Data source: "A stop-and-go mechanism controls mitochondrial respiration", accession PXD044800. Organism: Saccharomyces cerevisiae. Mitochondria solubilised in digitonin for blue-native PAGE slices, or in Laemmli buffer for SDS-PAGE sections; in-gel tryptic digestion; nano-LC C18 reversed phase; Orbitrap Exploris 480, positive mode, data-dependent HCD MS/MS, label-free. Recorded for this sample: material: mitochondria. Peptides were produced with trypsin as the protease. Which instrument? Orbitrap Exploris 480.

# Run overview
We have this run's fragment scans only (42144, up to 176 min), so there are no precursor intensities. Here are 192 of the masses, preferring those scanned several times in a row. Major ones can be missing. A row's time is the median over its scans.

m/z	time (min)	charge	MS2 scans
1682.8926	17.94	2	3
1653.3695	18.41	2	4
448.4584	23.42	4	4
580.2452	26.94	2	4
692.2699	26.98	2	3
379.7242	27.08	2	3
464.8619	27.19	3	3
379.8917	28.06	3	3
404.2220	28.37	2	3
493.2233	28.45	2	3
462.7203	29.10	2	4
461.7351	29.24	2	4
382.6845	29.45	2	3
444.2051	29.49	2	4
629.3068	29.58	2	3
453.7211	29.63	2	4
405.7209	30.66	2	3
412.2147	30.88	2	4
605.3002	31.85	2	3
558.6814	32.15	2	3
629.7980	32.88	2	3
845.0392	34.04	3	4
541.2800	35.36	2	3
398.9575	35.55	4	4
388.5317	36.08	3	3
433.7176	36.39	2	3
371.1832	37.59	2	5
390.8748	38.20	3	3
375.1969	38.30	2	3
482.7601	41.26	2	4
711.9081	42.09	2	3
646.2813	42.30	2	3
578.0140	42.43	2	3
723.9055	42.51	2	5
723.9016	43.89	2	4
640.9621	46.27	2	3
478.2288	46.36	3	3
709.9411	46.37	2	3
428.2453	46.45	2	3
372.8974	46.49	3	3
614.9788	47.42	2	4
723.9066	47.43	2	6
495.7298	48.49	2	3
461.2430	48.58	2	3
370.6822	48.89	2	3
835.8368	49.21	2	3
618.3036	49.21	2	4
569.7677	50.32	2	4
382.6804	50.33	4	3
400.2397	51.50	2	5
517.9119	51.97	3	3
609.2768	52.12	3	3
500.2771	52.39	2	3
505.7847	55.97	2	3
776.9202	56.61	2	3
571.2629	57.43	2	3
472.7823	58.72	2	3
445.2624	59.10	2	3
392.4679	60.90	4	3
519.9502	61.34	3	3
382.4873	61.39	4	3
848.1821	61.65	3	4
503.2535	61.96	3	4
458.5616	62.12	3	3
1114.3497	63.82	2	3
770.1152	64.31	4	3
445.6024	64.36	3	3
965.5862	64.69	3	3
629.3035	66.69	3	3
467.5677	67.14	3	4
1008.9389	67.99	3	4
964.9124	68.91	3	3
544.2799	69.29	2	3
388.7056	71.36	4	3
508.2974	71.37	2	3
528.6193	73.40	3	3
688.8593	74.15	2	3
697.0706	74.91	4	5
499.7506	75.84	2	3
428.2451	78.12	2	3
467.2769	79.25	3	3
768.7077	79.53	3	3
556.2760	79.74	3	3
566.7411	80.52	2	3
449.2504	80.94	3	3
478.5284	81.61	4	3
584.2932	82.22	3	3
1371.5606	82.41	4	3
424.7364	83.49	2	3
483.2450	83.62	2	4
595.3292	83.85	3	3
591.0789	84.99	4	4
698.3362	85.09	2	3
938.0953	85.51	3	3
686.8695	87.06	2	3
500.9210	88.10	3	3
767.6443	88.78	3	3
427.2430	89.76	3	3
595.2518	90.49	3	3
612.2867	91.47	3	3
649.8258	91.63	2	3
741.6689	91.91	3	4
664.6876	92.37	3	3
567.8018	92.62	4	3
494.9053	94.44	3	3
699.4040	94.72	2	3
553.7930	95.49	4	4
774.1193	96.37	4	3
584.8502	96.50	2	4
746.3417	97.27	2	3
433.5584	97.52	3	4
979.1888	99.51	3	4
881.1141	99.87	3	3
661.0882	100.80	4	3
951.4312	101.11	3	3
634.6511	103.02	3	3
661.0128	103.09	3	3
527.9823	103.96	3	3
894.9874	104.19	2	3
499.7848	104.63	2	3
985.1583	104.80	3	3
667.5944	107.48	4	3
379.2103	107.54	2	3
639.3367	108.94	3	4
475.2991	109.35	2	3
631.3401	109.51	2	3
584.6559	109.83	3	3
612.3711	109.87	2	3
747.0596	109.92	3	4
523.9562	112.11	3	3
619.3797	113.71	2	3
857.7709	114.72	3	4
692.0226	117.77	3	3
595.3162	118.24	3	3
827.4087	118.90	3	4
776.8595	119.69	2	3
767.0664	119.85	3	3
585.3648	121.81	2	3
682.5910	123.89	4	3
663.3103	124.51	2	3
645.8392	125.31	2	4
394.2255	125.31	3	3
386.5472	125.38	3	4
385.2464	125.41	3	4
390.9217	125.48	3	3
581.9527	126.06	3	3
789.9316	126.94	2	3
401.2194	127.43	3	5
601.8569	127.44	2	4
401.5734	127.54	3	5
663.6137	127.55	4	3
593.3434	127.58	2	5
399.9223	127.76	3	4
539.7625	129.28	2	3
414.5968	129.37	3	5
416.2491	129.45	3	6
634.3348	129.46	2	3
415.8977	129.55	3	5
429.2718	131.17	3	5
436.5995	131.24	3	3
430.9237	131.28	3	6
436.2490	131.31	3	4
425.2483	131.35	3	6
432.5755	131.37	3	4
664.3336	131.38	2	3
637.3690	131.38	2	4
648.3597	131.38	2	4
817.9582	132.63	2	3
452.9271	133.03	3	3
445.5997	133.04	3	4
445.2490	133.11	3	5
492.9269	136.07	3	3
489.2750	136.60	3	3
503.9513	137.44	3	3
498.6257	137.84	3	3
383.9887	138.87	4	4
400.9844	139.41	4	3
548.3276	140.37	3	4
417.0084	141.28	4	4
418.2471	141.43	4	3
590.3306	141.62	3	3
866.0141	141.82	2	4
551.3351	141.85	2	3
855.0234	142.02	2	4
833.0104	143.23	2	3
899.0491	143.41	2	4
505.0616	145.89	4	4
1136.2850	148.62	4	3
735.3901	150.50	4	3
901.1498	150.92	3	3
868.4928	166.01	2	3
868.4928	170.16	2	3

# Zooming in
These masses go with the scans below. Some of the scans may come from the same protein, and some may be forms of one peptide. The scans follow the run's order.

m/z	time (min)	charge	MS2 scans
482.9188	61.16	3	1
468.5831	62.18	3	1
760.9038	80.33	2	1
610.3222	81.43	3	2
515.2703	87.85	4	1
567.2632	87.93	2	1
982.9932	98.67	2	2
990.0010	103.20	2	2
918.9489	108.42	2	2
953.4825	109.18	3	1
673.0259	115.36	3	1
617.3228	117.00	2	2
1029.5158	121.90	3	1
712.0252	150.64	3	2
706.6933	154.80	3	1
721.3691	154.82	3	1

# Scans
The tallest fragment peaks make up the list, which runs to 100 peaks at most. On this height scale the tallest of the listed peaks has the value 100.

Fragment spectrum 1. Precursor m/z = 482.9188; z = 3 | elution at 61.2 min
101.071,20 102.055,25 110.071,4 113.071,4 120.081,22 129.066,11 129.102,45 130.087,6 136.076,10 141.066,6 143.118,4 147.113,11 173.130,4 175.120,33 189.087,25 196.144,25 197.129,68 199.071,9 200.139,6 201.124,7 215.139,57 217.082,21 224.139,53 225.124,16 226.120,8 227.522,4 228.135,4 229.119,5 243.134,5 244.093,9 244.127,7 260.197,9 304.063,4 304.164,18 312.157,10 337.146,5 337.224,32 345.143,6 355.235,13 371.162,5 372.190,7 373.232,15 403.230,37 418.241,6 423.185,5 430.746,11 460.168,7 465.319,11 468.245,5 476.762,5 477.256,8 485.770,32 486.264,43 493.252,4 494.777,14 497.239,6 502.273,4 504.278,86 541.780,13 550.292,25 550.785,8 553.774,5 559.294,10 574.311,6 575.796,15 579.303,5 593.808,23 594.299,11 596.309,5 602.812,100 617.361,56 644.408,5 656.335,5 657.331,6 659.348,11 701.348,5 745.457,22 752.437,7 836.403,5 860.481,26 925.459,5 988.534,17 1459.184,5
Best match: ELSEQDKLTVER, 99%
From: ATP synthase subunit beta, mitochondrial (ATP2, P00830)
Annotation: 602.812: y10++, 504.278: y4, 215.139: a2, 617.361: y5, 486.264: y4-H2O, 403.230: y3, 175.120: y1, 485.770: y8-H2O++, 860.481: y7, 189.087: SE-CO internal, 102.055: a1, 550.292: y9-H2O++, 593.808: y10-H2O++, 745.457: y6, 217.082: SE internal, 101.071: immonium Q, 304.164: y2, 988.534: y8, 225.124: b2-H2O, 373.232: y6++, 494.777: y8++, 659.348: y11++, 430.746: y7++, 594.299: y10-NH3++, 559.294: y9++, 312.157: b3-H2O, 199.071: SE-H2O internal, 244.093: QD internal, 550.785: y9-NH3++, 460.168: SEQD internal, 201.124: LS internal, 372.190: QDK internal, 244.127: y4-NH3++, 345.143: SEQ internal, 243.134: b2, 925.459: b8-H2O, 229.119: VE internal, 173.130: LS-CO internal

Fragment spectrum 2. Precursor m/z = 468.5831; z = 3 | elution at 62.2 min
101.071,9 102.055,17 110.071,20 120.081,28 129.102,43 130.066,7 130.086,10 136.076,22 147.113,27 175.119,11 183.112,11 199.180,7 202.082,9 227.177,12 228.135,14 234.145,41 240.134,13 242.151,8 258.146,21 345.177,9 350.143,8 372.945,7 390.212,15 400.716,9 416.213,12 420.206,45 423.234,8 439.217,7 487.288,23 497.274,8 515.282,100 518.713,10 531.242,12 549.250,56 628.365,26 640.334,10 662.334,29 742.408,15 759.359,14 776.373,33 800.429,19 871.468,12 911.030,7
Best match: KETGVINLEGESK, 99%
From: ATP synthase subunit beta, mitochondrial (ATP2, P00830)
Annotation: 515.282: b5, 549.250: y5, 420.206: y4, 129.102: y1-H2O, 234.145: y2, 776.373: y7, 662.334: y6, 147.113: y1, 628.365: b6, 487.288: a5, 258.146: b2, 102.055: immonium E, 742.408: b7, 228.135: IN internal, 240.134: b2-H2O, 416.213: b4, 531.242: y5-H2O, 130.086: y1-NH3, 345.177: y3-H2O, 497.274: b5-H2O

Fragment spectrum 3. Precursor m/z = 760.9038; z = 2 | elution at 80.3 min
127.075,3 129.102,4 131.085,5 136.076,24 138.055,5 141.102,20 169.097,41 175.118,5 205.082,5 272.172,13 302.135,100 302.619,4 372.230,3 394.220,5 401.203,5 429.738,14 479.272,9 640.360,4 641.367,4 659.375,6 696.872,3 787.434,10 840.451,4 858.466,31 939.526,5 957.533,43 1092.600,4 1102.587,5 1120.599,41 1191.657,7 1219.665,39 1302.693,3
Best match: KGSVTSVQAVYVPAD, 99%
From: ATP synthase subunit beta, mitochondrial (ATP2, P00830)
Annotation: 302.135: y3, 957.533: b10, 169.097: b2-NH3, 1120.599: b11, 1219.665: b12, 858.466: b9, 136.076: immonium Y, 429.738: b9++, 787.434: b8, 479.272: b10++, 659.375: b7, 401.203: y4, 205.082: y2, 394.220: b8++, 1102.587: b11-H2O, 939.526: b10-H2O, 1092.600: a11, 840.451: b9-H2O, 641.367: b7-H2O, 372.230: b4

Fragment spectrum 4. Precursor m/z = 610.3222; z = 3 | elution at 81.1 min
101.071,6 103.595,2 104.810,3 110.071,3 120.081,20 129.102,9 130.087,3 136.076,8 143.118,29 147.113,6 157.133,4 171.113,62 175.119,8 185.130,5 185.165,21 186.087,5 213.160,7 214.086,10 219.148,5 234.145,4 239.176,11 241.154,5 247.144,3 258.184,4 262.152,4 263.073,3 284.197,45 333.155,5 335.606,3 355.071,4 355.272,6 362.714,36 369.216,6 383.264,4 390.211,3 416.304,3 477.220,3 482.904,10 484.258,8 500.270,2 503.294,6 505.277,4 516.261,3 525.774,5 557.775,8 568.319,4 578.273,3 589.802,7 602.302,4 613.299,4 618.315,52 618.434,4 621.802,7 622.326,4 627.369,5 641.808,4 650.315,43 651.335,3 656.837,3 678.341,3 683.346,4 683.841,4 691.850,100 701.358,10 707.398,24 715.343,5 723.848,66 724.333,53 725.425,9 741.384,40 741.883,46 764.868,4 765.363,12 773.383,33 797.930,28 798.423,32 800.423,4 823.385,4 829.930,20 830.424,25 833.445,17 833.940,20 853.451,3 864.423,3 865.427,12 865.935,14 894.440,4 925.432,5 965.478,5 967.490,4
Best match: VALVFGQM[Oxidation]NEPPGARAR, 99%
From: ATP synthase subunit beta, mitochondrial (ATP2, P00830)
Annotation: 691.850: y13-CH4SO++, 723.848: y13++, 171.113: b2, 618.315: y12-CH4SO++, 741.883: y14-CH4SO++ M+1, 284.197: b3, 650.315: y12++, 741.384: y14-CH4SO++, 362.714: y7++, 773.383: y14++, 143.118: a2, 797.930: y15-CH4SO++, 830.424: y15++ M+1, 707.398: y7-NH3, 829.930: y15++, 120.081: immonium F, 484.258: y9++, 175.119: y1, 557.775: y10++, 589.802: y11-CH4SO++, 621.802: y11++, 101.071: immonium Q, 355.272: a4, 333.155: FGQ internal, 627.369: y6, 525.774: y10-CH4SO++, 715.343: y13-NH3++, 764.868: y14-NH3++, 383.264: b4, 641.808: y12-NH3++

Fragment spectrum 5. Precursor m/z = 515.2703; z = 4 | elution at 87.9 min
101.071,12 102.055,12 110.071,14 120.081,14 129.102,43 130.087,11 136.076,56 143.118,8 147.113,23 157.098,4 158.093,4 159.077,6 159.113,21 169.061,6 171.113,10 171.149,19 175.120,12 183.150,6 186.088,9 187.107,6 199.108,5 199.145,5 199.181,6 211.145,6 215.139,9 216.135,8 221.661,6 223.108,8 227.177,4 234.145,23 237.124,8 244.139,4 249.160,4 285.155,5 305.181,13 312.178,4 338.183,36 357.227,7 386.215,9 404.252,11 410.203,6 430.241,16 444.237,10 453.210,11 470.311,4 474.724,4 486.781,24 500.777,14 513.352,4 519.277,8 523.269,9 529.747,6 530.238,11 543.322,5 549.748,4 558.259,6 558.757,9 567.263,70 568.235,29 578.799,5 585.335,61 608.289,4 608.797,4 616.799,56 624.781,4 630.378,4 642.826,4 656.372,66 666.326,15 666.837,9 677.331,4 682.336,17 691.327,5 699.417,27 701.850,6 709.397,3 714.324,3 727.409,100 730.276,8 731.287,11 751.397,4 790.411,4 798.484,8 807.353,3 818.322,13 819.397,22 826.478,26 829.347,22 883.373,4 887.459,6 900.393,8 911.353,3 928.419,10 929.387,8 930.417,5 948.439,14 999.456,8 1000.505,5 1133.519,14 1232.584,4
Best match: SRLLDAAVVGQEHYDVASK, 99%
From: ATP synthase subunit beta, mitochondrial (ATP2, P00830)
Annotation: 727.409: b7, 567.263: y10++, 656.372: b6, 585.335: b5, 136.076: immonium Y, 616.799: y11++, 129.102: y1-H2O, 699.417: a7, 826.478: b8, 234.145: y2, 147.113: y1, 819.397: y7, 171.149: VV-CO internal, 682.336: y6, 666.326: y12++, 948.439: y8, 1133.519: y10, 110.071: immonium H, 305.181: y3, 102.055: immonium E, 101.071: immonium Q, 404.252: y4, 130.087: y1-NH3, 530.238: y9-NH3++, 171.113: AV internal, 186.088: GQ internal, 558.757: y10-NH3++, 798.484: a8, 519.277: y5, 216.135: y2-H2O, 143.118: AV-CO internal, 357.227: b3, 199.181: LL-CO internal, 529.747: y9-H2O++, 410.203: y7++, 558.259: y10-H2O++, 159.077: AS internal, 701.850: y13++, 285.155: VGQ internal, 199.145: VV internal, 474.724: y8++, 608.797: y11-NH3++ M+1, 608.289: y11-NH3++, 470.311: b4, 244.139: b2, 1232.584: y11, 157.098: VG internal, 227.177: LL internal, 158.093: GQ-CO internal, 709.397: b7-H2O
Another precursor seems to contribute: KGTM[Oxidation]KDPIIIESYDDYR/4 at m/z 515.75, with 175.120: y1, 338.183: y2, 453.210: y3, 568.235: y4, 677.331: b6, 887.459: b8

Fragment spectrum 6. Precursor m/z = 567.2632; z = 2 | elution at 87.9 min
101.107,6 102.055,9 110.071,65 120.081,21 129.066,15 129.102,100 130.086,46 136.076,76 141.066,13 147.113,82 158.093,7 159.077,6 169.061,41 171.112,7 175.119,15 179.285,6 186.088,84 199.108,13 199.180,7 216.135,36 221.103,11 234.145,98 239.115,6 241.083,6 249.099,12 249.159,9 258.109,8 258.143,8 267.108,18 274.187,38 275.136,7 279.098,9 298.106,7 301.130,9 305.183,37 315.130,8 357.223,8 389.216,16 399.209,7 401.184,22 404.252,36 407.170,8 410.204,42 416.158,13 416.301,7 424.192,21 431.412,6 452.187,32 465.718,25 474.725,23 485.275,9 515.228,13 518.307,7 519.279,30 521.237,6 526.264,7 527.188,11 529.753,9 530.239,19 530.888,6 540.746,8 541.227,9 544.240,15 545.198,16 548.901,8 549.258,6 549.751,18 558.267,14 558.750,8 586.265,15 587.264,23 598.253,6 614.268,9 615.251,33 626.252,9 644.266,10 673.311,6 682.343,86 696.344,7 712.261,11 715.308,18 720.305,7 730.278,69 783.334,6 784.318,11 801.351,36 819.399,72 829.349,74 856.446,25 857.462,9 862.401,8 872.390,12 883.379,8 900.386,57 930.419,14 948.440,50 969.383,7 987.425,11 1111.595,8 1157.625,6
Against scan 5, this peptide measures about 924.54 Da lighter. Recurring here: that scan's y3, y4, y5, y6, y7, y7++, y8 and y8++.
Best match: GQEHYDVASK, 99%
From: ATP synthase subunit beta, mitochondrial (ATP2, P00830)
Annotation: 129.102: y1-H2O, 234.145: y2, 682.343: y6, 186.088: b2, 147.113: y1, 136.076: immonium Y, 829.349: b7, 819.399: y7, 730.278: b6, 110.071: immonium H, 900.386: b8, 948.440: y8, 130.086: y1-NH3, 410.204: y7++, 169.061: b2-NH3, 305.183: y3, 404.252: y4, 801.351: a7, 216.135: y2-H2O, 615.251: b5, 452.187: b4, 519.279: y5, 465.718: y8-H2O++, 474.725: y8++, 424.192: a4, 530.239: y9-NH3++, 267.108: EH internal, 545.198: EHYD internal, 558.267: p-H2O++, 416.158: HYD internal, 515.228: HYDV internal, 141.066: AS-H2O internal, 872.390: a8, 249.099: EH-H2O internal, 987.425: b9, 712.261: b6-H2O, 301.130: HY internal, 102.055: immonium E, 279.098: YD internal, 529.753: y9-H2O++, 315.130: b3, 258.109: QE internal, 258.143: VAS internal, 558.750: p-NH3++, 171.112: VA internal, 158.093: a2, 298.106: b3-NH3, 159.077: AS internal, 239.115: EH-CO internal, 101.107: immonium K

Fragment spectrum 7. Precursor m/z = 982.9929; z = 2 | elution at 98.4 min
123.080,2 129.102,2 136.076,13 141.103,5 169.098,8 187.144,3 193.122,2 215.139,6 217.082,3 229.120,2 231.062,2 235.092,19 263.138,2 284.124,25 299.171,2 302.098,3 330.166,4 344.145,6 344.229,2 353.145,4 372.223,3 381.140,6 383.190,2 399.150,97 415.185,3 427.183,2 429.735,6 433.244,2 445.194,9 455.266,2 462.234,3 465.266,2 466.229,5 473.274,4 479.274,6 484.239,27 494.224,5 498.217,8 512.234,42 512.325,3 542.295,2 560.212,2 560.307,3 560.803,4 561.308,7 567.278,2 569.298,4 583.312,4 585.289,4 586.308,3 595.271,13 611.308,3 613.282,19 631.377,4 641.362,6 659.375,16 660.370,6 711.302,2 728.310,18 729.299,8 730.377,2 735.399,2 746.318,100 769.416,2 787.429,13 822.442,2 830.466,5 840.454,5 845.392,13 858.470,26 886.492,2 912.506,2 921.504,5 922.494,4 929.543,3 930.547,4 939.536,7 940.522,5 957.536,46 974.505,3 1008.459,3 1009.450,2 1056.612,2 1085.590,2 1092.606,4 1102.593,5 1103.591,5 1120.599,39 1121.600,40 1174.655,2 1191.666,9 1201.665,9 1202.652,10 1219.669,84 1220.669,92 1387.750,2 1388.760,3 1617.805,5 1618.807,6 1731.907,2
Against scan 3, the neutral mass is about 444.18 Da heavier. The peaks in common include scan 3's b7, b8, b9, b9++, b10, b10++, b11 and b12. Shifted by that mass: that scan's y3 to 746.318 (y7 here), y4 to 845.392 (y8 here).
Best match: KGSVTSVQAVYVPADDLTD, 99%
From: ATP synthase subunit beta, mitochondrial (ATP2, P00830)
Annotation: 746.318: y7, 399.150: PADD internal, 1220.669: b12 M+1, 1219.669: b12, 957.536: b10, 512.234: PADDL internal, 1121.600: b11 M+1, 1120.599: b11, 858.470: b9, 284.124: PAD internal, 613.282: PADDLT internal, 235.092: y2, 728.310: y7-H2O, 659.375: b7, 845.392: y8, 787.429: b8, 136.076: immonium Y, 1202.652: b12-NH3, 445.194: y4-H2O, 1191.666: a12, 1201.665: b12-H2O, 169.098: b2-NH3, 939.536: b10-H2O, 479.274: b10++, 641.362: b7-H2O, 429.735: b9++, 1618.807: b16 M+1, 215.139: LT internal, 344.145: DDL internal, 940.522: b10-NH3, 1103.591: b11-NH3, 840.454: b9-H2O, 1617.805: b16, 1102.593: b11-H2O, 473.274: b5, 560.803: b11++, 1092.606: a11, 631.377: a7, 330.166: y3-H2O, 560.307: b6, 217.082: y2-H2O, 302.098: ADD internal, 1388.760: b14 M+1, 372.223: b4, 187.144: LT-CO internal, 929.543: a10, 415.185: ADDL internal, 1008.459: y9, 462.234: QAVY internal, 769.416: b8-H2O, 455.266: b5-H2O, 542.295: b6-H2O, 229.120: DL internal, 263.138: VY internal, 433.244: AVYV internal, 231.062: DD internal, 383.190: VPAD internal, 299.171: VQA internal, 344.229: a4, 560.212: y5-H2O, 1387.750: b14

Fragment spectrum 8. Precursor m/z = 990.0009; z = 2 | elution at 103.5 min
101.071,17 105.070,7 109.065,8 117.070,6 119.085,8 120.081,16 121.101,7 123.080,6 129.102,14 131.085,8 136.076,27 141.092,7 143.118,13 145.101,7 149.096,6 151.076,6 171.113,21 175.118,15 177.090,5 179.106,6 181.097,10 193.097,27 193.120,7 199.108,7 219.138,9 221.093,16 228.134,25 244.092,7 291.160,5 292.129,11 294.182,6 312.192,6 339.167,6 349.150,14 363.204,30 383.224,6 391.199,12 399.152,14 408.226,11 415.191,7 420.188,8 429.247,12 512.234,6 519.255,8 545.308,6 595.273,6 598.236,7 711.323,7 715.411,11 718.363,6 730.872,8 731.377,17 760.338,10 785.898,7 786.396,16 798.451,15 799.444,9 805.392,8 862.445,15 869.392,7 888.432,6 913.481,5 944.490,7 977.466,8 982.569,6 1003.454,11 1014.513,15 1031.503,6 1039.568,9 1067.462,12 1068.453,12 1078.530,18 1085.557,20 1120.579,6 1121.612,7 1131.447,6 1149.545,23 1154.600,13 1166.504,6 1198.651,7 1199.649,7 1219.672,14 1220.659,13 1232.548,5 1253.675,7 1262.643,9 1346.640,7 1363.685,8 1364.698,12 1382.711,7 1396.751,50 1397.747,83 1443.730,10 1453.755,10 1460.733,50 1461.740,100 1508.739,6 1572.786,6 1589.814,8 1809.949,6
Best match: AVGYQPTLATDM[Oxidation]GLLQER, 99%
From: ATP synthase subunit beta, mitochondrial (ATP2, P00830)
Annotation: 1460.733: y13, 363.204: a4, 136.076: immonium Y, 228.134: b3, 1149.545: y10, 171.113: b2, 1085.557: y10-CH4SO, 1078.530: y9, 101.071: immonium Q, 786.396: y14-NH3++, 798.451: y7-CH4SO, 175.118: y1, 862.445: y7, 349.150: GYQ internal, 143.118: a2, 391.199: b4, 1364.698: y12 M+1, 715.411: y6, 1443.730: y13-NH3, 1262.643: y11, 730.872: y13++, 1363.685: y12, 977.466: y8, 519.255: b5, 1346.640: y12-NH3, 415.191: y3-NH3, 785.898: y14-H2O++, 312.192: PTL internal, 294.182: PTL-H2O internal, 545.308: y4

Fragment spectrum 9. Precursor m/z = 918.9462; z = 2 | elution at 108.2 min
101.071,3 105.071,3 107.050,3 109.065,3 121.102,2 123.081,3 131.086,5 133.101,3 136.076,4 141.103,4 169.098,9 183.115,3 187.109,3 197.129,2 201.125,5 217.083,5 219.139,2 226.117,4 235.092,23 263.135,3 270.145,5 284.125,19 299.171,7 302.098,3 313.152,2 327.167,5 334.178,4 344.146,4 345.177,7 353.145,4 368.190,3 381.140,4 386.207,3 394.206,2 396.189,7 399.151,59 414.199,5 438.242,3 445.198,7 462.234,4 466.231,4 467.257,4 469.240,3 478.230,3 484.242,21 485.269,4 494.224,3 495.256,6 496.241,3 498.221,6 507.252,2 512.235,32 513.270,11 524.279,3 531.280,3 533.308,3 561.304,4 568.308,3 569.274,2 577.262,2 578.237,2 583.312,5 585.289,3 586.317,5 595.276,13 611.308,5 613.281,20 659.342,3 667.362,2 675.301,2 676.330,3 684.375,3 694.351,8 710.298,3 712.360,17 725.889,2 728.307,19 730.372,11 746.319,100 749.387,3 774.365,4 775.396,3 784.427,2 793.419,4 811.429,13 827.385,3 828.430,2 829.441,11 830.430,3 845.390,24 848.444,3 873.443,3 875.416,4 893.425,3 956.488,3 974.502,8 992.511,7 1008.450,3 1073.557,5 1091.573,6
Compared with scan 7, the neutral mass is about 128.09 Da lighter. The peaks in common include that scan's y2, y7, y8 and y9. Moved by the same mass: scan 7's b5 to 345.177 (b4 here), b7 to 531.280 (b6 here), b8 to 659.342 (b7 here), b9 to 730.372 (b8 here), b10 to 829.441 (b9 here).
Best match: GSVTSVQAVYVPADDLTD, 99%
From: ATP synthase subunit beta, mitochondrial (ATP2, P00830)
Annotation: 746.319: y7, 399.151: PADD internal, 512.235: PADDL internal, 845.390: y8, 235.092: y2, 613.281: PADDLT internal, 284.125: PAD internal, 728.307: y7-H2O, 712.360: b8-H2O, 811.429: b9-H2O, 829.441: b9, 513.270: b6-H2O, 730.372: b8, 169.098: PA internal, 974.502: b10-H2O, 445.198: y4-H2O, 345.177: b4, 992.511: b10, 299.171: VQA internal, 1091.573: b11, 327.167: b4-H2O, 201.125: VT internal, 414.199: b5-H2O, 217.083: y2-H2O, 1073.557: b11-H2O, 226.117: b3-H2O, 344.146: DDL internal, 462.234: QAVY internal, 334.178: AVY internal, 136.076: immonium Y, 141.103: PA-CO internal, 187.109: SV internal, 386.207: SVQA internal, 659.342: b7, 827.385: y8-H2O, 531.280: b6, 101.071: immonium Q, 302.098: ADD internal, 1008.450: y9, 197.129: VP internal, 578.237: y5

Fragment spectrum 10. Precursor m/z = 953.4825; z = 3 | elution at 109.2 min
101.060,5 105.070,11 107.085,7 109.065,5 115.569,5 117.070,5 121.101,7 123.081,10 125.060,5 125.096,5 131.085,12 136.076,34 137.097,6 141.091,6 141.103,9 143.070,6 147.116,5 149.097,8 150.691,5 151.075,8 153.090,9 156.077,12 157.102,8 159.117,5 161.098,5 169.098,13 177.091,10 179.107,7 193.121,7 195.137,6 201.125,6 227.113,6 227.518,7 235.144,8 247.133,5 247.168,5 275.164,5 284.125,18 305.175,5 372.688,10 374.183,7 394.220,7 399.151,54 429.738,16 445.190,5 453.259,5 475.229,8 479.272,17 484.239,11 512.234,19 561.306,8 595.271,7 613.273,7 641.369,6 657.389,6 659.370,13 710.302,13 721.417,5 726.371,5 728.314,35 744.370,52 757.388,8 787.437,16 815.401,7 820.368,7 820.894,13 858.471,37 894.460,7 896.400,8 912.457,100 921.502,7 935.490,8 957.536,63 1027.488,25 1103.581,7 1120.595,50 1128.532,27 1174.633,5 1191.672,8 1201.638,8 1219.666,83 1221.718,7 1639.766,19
Relative to scan 7, the neutral mass is about 893.45 Da heavier. The peaks in common include scan 7's b7, b8, b9, b9++, b10, b10++, b11 and b12. Moved by the same mass: that scan's y2 to 1128.532 (y11 here), y7 to 1639.766 (y16 here).
Best match: KGSVTSVQAVYVPADDLTDPAPATTFAH, 99%
From: ATP synthase subunit beta, mitochondrial (ATP2, P00830)
Annotation: 912.457: y9, 1219.666: b12, 957.536: b10, 399.151: PADD internal, 744.370: y7, 1120.595: b11, 858.471: b9, 136.076: immonium Y, 1128.532: y11, 1027.488: y10, 512.234: PADDL internal, 1639.766: y16, 284.125: PAD internal, 479.272: b10++, 429.738: b9++, 787.437: b8, 169.098: b2-NH3, 659.370: b7, 156.077: y1, 372.688: y7++, 1201.638: b12-H2O, 475.229: y4, 1191.672: a12, 394.220: b8++, 815.401: y8, 894.460: y9-H2O, 1103.581: b11-NH3, 374.183: y3, 227.113: y2, 201.125: VT internal, 641.369: b7-H2O, 445.190: DDLT internal

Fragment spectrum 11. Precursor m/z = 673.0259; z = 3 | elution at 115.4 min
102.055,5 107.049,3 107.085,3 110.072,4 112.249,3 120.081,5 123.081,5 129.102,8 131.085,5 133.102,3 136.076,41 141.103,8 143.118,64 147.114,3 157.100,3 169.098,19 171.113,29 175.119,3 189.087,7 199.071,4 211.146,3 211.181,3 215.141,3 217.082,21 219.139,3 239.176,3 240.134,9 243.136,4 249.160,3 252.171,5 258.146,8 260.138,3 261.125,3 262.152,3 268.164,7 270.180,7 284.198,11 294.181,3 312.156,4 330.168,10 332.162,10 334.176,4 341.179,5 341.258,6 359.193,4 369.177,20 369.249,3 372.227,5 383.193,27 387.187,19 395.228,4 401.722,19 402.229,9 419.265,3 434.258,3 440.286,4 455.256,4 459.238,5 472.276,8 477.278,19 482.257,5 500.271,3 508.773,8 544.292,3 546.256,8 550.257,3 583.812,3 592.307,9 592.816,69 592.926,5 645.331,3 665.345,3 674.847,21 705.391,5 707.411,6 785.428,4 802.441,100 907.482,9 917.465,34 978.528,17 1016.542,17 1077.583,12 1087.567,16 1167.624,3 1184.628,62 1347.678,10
Best match: GISELGIYPAVDPLDSKSR, 99%
From: ATP synthase subunit beta, mitochondrial (ATP2, P00830)
Annotation: 802.441: y7, 592.816: y11++, 143.118: a2, 1184.628: y11, 136.076: immonium Y, 917.465: y8, 171.113: b2, 383.193: PAVD internal, 217.082: SE internal, 369.177: b4-H2O, 477.278: y4, 387.187: b4, 401.722: y7++, 169.098: PA internal, 1016.542: y9, 1087.567: y10, 284.198: LGI internal, 332.162: YPA internal, 1347.678: y12, 330.168: ISE internal, 240.134: b3-H2O, 592.307: y5, 258.146: b3, 508.773: y9++, 141.103: PA-CO internal, 472.276: a5, 268.164: PAV internal, 189.087: SE-CO internal, 705.391: y6, 482.257: b5-H2O, 459.238: y8++, 102.055: immonium E, 243.136: EL internal, 199.071: SE-H2O internal, 359.193: a4, 334.176: GIY internal, 312.156: VDP internal, 175.119: y1, 262.152: y2, 261.125: YP internal, 583.812: y11-H2O++, 544.292: y10++, 500.271: b5, 211.146: PL internal, 665.345: y12-H2O++

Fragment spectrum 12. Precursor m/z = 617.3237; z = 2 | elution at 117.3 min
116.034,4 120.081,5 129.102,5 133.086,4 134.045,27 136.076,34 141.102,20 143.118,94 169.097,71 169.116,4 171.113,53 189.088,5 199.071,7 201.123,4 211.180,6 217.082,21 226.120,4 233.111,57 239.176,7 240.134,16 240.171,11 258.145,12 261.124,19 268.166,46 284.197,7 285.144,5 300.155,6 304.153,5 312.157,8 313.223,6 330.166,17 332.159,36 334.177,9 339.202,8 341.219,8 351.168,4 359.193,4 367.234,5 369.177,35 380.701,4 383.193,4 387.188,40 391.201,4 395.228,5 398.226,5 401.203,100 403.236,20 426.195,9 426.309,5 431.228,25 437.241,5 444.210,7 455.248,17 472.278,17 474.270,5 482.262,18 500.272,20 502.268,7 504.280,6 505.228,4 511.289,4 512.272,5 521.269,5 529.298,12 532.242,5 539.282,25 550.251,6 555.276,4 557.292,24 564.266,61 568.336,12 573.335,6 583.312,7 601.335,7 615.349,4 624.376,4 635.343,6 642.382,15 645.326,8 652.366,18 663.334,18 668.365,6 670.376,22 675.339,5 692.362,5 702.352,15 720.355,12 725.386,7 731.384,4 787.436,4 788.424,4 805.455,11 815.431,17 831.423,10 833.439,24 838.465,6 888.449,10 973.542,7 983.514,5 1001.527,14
Compared with scan 11, the neutral mass is about 783.42 Da lighter. Shared peaks include scan 11's b2, b3, b4 and b5. Shifted by that mass: scan 11's y8 to 134.045 (y1 here), y9 to 233.111 (y2 here), y10 to 304.153 (y3 here), y11 to 401.203 (y4 here), y12 to 564.266 (y5 here).
Best match: GISELGIYPAVD, 99%
From: ATP synthase subunit beta, mitochondrial (ATP2, P00830)
Annotation: 401.203: y4, 143.118: a2, 169.097: PA internal, 564.266: y5, 233.111: y2, 171.113: b2, 268.166: PAV internal, 387.188: b4, 332.159: YPA internal, 369.177: b4-H2O, 136.076: immonium Y, 134.045: y1, 539.282: b6-H2O, 431.228: GIYP internal, 557.292: b6, 833.439: b8, 670.376: b7, 217.082: SE internal, 141.102: PA-CO internal, 500.272: b5, 261.124: YP internal, 482.262: b5-H2O, 652.366: b7-H2O, 815.431: b8-H2O, 472.278: a5, 330.166: ISE internal, 240.134: b3-H2O, 642.382: a7, 1001.527: b10, 258.145: b3, 529.298: a6, 334.177: GIY internal, 312.157: ISE-H2O internal, 199.071: SE-H2O internal, 284.197: LGI internal, 300.155: ELG internal, 189.088: SE-CO internal, 304.153: y3, 983.514: b10-H2O, 383.193: y4-H2O, 201.123: IS internal, 359.193: a4, 116.034: y1-H2O

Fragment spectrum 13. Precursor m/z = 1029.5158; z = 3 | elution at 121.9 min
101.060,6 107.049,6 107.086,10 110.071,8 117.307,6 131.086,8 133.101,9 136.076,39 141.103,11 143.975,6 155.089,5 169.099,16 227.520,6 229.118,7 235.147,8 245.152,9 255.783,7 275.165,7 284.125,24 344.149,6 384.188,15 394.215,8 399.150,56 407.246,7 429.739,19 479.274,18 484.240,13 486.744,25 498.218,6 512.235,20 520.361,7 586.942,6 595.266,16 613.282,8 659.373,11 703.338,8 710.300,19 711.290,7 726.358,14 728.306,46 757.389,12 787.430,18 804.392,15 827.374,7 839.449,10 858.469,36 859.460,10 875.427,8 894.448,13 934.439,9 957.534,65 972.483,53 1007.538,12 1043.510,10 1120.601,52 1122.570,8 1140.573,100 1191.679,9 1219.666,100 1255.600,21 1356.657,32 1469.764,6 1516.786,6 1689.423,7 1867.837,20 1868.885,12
Against scan 10, the neutral mass is about 228.10 Da heavier. Recurring here: scan 10's b8, b8++, b9, b9++, b10, b10++, b11 and b12. Moved by the same mass, divided by the ion's charge: that scan's y1 to 384.188 (y3 here), y4 to 703.338 (y6 here), y7 to 972.483 (y9 here), y7++ to 486.744 (y9++ here), y8 to 1043.510 (y10 here).
Best match: KGSVTSVQAVYVPADDLTDPAPATTFAHLD, 99%
From: ATP synthase subunit beta, mitochondrial (ATP2, P00830)
Annotation: 1219.666: b12, 1140.573: y11, 957.534: b10, 399.150: PADD internal, 972.483: y9, 1120.601: b11, 136.076: immonium Y, 858.469: b9, 1356.657: y13, 486.744: y9++, 284.125: PAD internal, 1255.600: y12, 512.235: PADDL internal, 429.739: b9++, 479.274: b10++, 787.430: b8, 169.099: b2-NH3, 804.392: y7, 384.188: y3, 726.358: y14-H2O++, 659.373: b7, 1043.510: y10, 934.439: y18++, 1191.679: a12, 394.215: b8++, 875.427: y8, 110.071: immonium H, 703.338: y6, 613.282: PADDLT internal, 1122.570: y11-H2O, 229.118: y2-H2O

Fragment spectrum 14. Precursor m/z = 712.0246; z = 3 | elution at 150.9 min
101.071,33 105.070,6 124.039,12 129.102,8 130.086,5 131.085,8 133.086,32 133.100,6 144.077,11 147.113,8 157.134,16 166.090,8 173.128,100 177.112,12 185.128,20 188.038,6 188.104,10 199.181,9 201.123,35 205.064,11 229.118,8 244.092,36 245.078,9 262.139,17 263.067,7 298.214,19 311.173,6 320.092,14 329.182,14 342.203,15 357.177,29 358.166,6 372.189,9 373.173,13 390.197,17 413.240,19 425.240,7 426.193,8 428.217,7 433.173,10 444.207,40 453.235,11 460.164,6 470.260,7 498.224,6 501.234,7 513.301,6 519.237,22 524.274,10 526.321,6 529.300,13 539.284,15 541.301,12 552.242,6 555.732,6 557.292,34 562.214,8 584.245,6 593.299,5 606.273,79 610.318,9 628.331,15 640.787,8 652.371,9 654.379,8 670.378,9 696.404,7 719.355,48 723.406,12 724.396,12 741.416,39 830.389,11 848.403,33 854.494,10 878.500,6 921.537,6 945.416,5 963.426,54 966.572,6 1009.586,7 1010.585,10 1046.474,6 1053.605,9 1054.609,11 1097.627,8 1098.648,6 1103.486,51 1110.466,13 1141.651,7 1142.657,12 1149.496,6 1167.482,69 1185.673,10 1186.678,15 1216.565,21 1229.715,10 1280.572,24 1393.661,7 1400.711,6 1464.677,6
Best match: SLQDIIAILGM[Oxidation]DELSEQDK, 99%
From: ATP synthase subunit beta, mitochondrial (ATP2, P00830)
Annotation: 173.128: a2, 606.273: y5, 1167.482: y10, 963.426: y8, 1103.486: y10-CH4SO, 719.355: y6, 444.207: b4, 741.416: b7, 244.092: QD internal, 201.123: b2, 557.292: b5, 848.403: y7, 101.071: immonium Q, 357.177: LQD internal, 1280.572: y11, 519.237: y4, 1216.565: y11-CH4SO, 185.128: IA internal, 298.214: IIA internal, 413.240: DIIA internal, 262.139: y2, 390.197: y3, 157.134: IA-CO internal, 539.284: b5-H2O, 342.203: DII internal, 320.092: GM[Oxidation]D internal, 329.182: b3, 529.300: a5, 1110.466: y9, 373.173: y3-NH3, 724.396: b7-NH3, 723.406: b7-H2O, 830.389: y7-H2O, 205.064: GM[Oxidation] internal, 854.494: b8, 433.173: LGM[Oxidation]D internal, 670.378: b6, 245.078: DE internal, 652.371: b6-H2O, 372.189: y3-H2O, 229.118: DI internal, 426.193: b4-H2O, 640.787: y11++, 129.102: y1-H2O, 147.113: y1, 263.067: M[Oxidation]D internal, 501.234: y4-H2O, 1393.661: y12, 470.260: LQDI internal, 555.732: y9++, 460.164: SEQD internal, 552.242: y10-CH4SO++, 1464.677: y13, 1149.496: y10-H2O, 584.245: y10++, 311.173: b3-H2O, 945.416: y8-H2O, 130.086: y1-NH3

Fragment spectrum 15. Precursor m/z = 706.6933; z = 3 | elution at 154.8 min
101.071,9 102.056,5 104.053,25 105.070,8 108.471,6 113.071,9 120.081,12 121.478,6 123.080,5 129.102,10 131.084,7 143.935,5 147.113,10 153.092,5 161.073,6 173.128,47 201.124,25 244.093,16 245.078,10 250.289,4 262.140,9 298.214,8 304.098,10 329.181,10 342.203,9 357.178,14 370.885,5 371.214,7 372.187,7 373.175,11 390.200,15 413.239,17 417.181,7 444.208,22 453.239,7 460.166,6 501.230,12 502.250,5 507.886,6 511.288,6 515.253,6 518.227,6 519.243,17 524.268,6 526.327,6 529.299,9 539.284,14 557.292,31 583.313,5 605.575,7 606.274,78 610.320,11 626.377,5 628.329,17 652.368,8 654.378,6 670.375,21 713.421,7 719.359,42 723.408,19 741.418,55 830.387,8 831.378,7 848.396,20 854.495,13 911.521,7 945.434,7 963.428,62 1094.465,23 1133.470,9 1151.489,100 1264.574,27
Relative to scan 14, the neutral mass is about 15.99 Da lighter. Shared peaks include scan 14's y1, y2, y3, y4, y5, y6, y7 and y8. Moved by the same mass: that scan's y9 to 1094.465, y10 to 1151.489, y11 to 1264.574.
Best match: SLQDIIAILGMDELSEQDK, 99%
From: ATP synthase subunit beta, mitochondrial (ATP2, P00830)
Annotation: 1151.489: y10, 606.274: y5, 963.428: y8, 741.418: b7, 173.128: a2, 719.359: y6, 557.292: b5, 1264.574: y11, 201.124: b2, 104.053: immonium M, 1094.465: y9, 444.208: b4, 670.375: b6, 848.396: y7, 723.408: b7-H2O, 413.239: DIIA internal, 519.243: y4, 244.093: QD internal, 390.200: y3, 539.284: b5-H2O, 357.178: LQD internal, 854.495: b8, 501.230: y4-H2O, 373.175: y3-NH3, 245.078: DE internal, 304.098: GMD internal, 147.113: y1, 129.102: y1-H2O, 329.181: b3, 342.203: DII internal, 262.140: y2, 1133.470: y10-H2O, 529.299: a5, 101.071: immonium Q, 652.368: b6-H2O, 298.214: IIA internal, 830.387: y7-H2O, 417.181: LGMD internal, 713.421: a7, 372.187: y3-H2O, 831.378: y7-NH3, 460.166: SEQD internal, 102.056: immonium E

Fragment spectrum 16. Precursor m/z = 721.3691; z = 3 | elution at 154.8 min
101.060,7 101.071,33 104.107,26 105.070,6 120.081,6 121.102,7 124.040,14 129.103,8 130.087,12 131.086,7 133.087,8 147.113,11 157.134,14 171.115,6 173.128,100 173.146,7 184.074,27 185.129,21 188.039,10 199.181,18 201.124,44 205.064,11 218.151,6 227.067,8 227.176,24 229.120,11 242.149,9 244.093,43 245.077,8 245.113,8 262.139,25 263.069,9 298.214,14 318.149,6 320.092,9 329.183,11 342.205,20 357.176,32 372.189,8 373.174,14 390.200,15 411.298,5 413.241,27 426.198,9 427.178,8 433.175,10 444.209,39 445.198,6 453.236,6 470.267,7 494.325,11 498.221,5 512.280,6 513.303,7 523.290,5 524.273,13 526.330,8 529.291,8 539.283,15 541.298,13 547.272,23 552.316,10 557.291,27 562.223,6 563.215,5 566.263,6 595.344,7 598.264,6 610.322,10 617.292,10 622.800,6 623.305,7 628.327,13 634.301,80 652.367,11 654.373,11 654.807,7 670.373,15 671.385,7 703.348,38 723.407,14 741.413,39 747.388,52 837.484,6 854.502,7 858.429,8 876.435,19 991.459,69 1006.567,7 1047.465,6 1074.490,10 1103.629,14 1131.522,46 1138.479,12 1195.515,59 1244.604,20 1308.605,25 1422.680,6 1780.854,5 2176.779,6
Best match: unassigned

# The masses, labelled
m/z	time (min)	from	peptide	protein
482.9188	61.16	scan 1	ELSEQDKLTVER	ATP2
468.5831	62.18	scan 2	KETGVINLEGESK	ATP2
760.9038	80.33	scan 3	KGSVTSVQAVYVPAD	ATP2
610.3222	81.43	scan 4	VALVFGQM[Oxidation]NEPPGARAR	ATP2
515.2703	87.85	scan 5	SRLLDAAVVGQEHYDVASK	ATP2
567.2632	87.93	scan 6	GQEHYDVASK	ATP2
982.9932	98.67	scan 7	KGSVTSVQAVYVPADDLTD	ATP2
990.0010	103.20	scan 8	AVGYQPTLATDM[Oxidation]GLLQER	ATP2
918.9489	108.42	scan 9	GSVTSVQAVYVPADDLTD	ATP2
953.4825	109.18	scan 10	KGSVTSVQAVYVPADDLTDPAPATTFAH	ATP2
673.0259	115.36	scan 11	GISELGIYPAVDPLDSKSR	ATP2
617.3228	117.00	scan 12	GISELGIYPAVD	ATP2
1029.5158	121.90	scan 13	KGSVTSVQAVYVPADDLTDPAPATTFAHLD	ATP2
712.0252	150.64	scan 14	SLQDIIAILGM[Oxidation]DELSEQDK	ATP2
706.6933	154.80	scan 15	SLQDIIAILGMDELSEQDK	ATP2
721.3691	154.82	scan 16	unlabelled	-

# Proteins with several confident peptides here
- Scans 1, 2, 3, 4, 5, 6, 7, 8, 9, 10, 11, 12, 13, 14 and 15: 14 peptides of ATP synthase subunit beta, mitochondrial (ATP2, P00830). These scans cover residues 235-264, 311-328, 334-363, 371-406 and 416-439 of its 511 residues.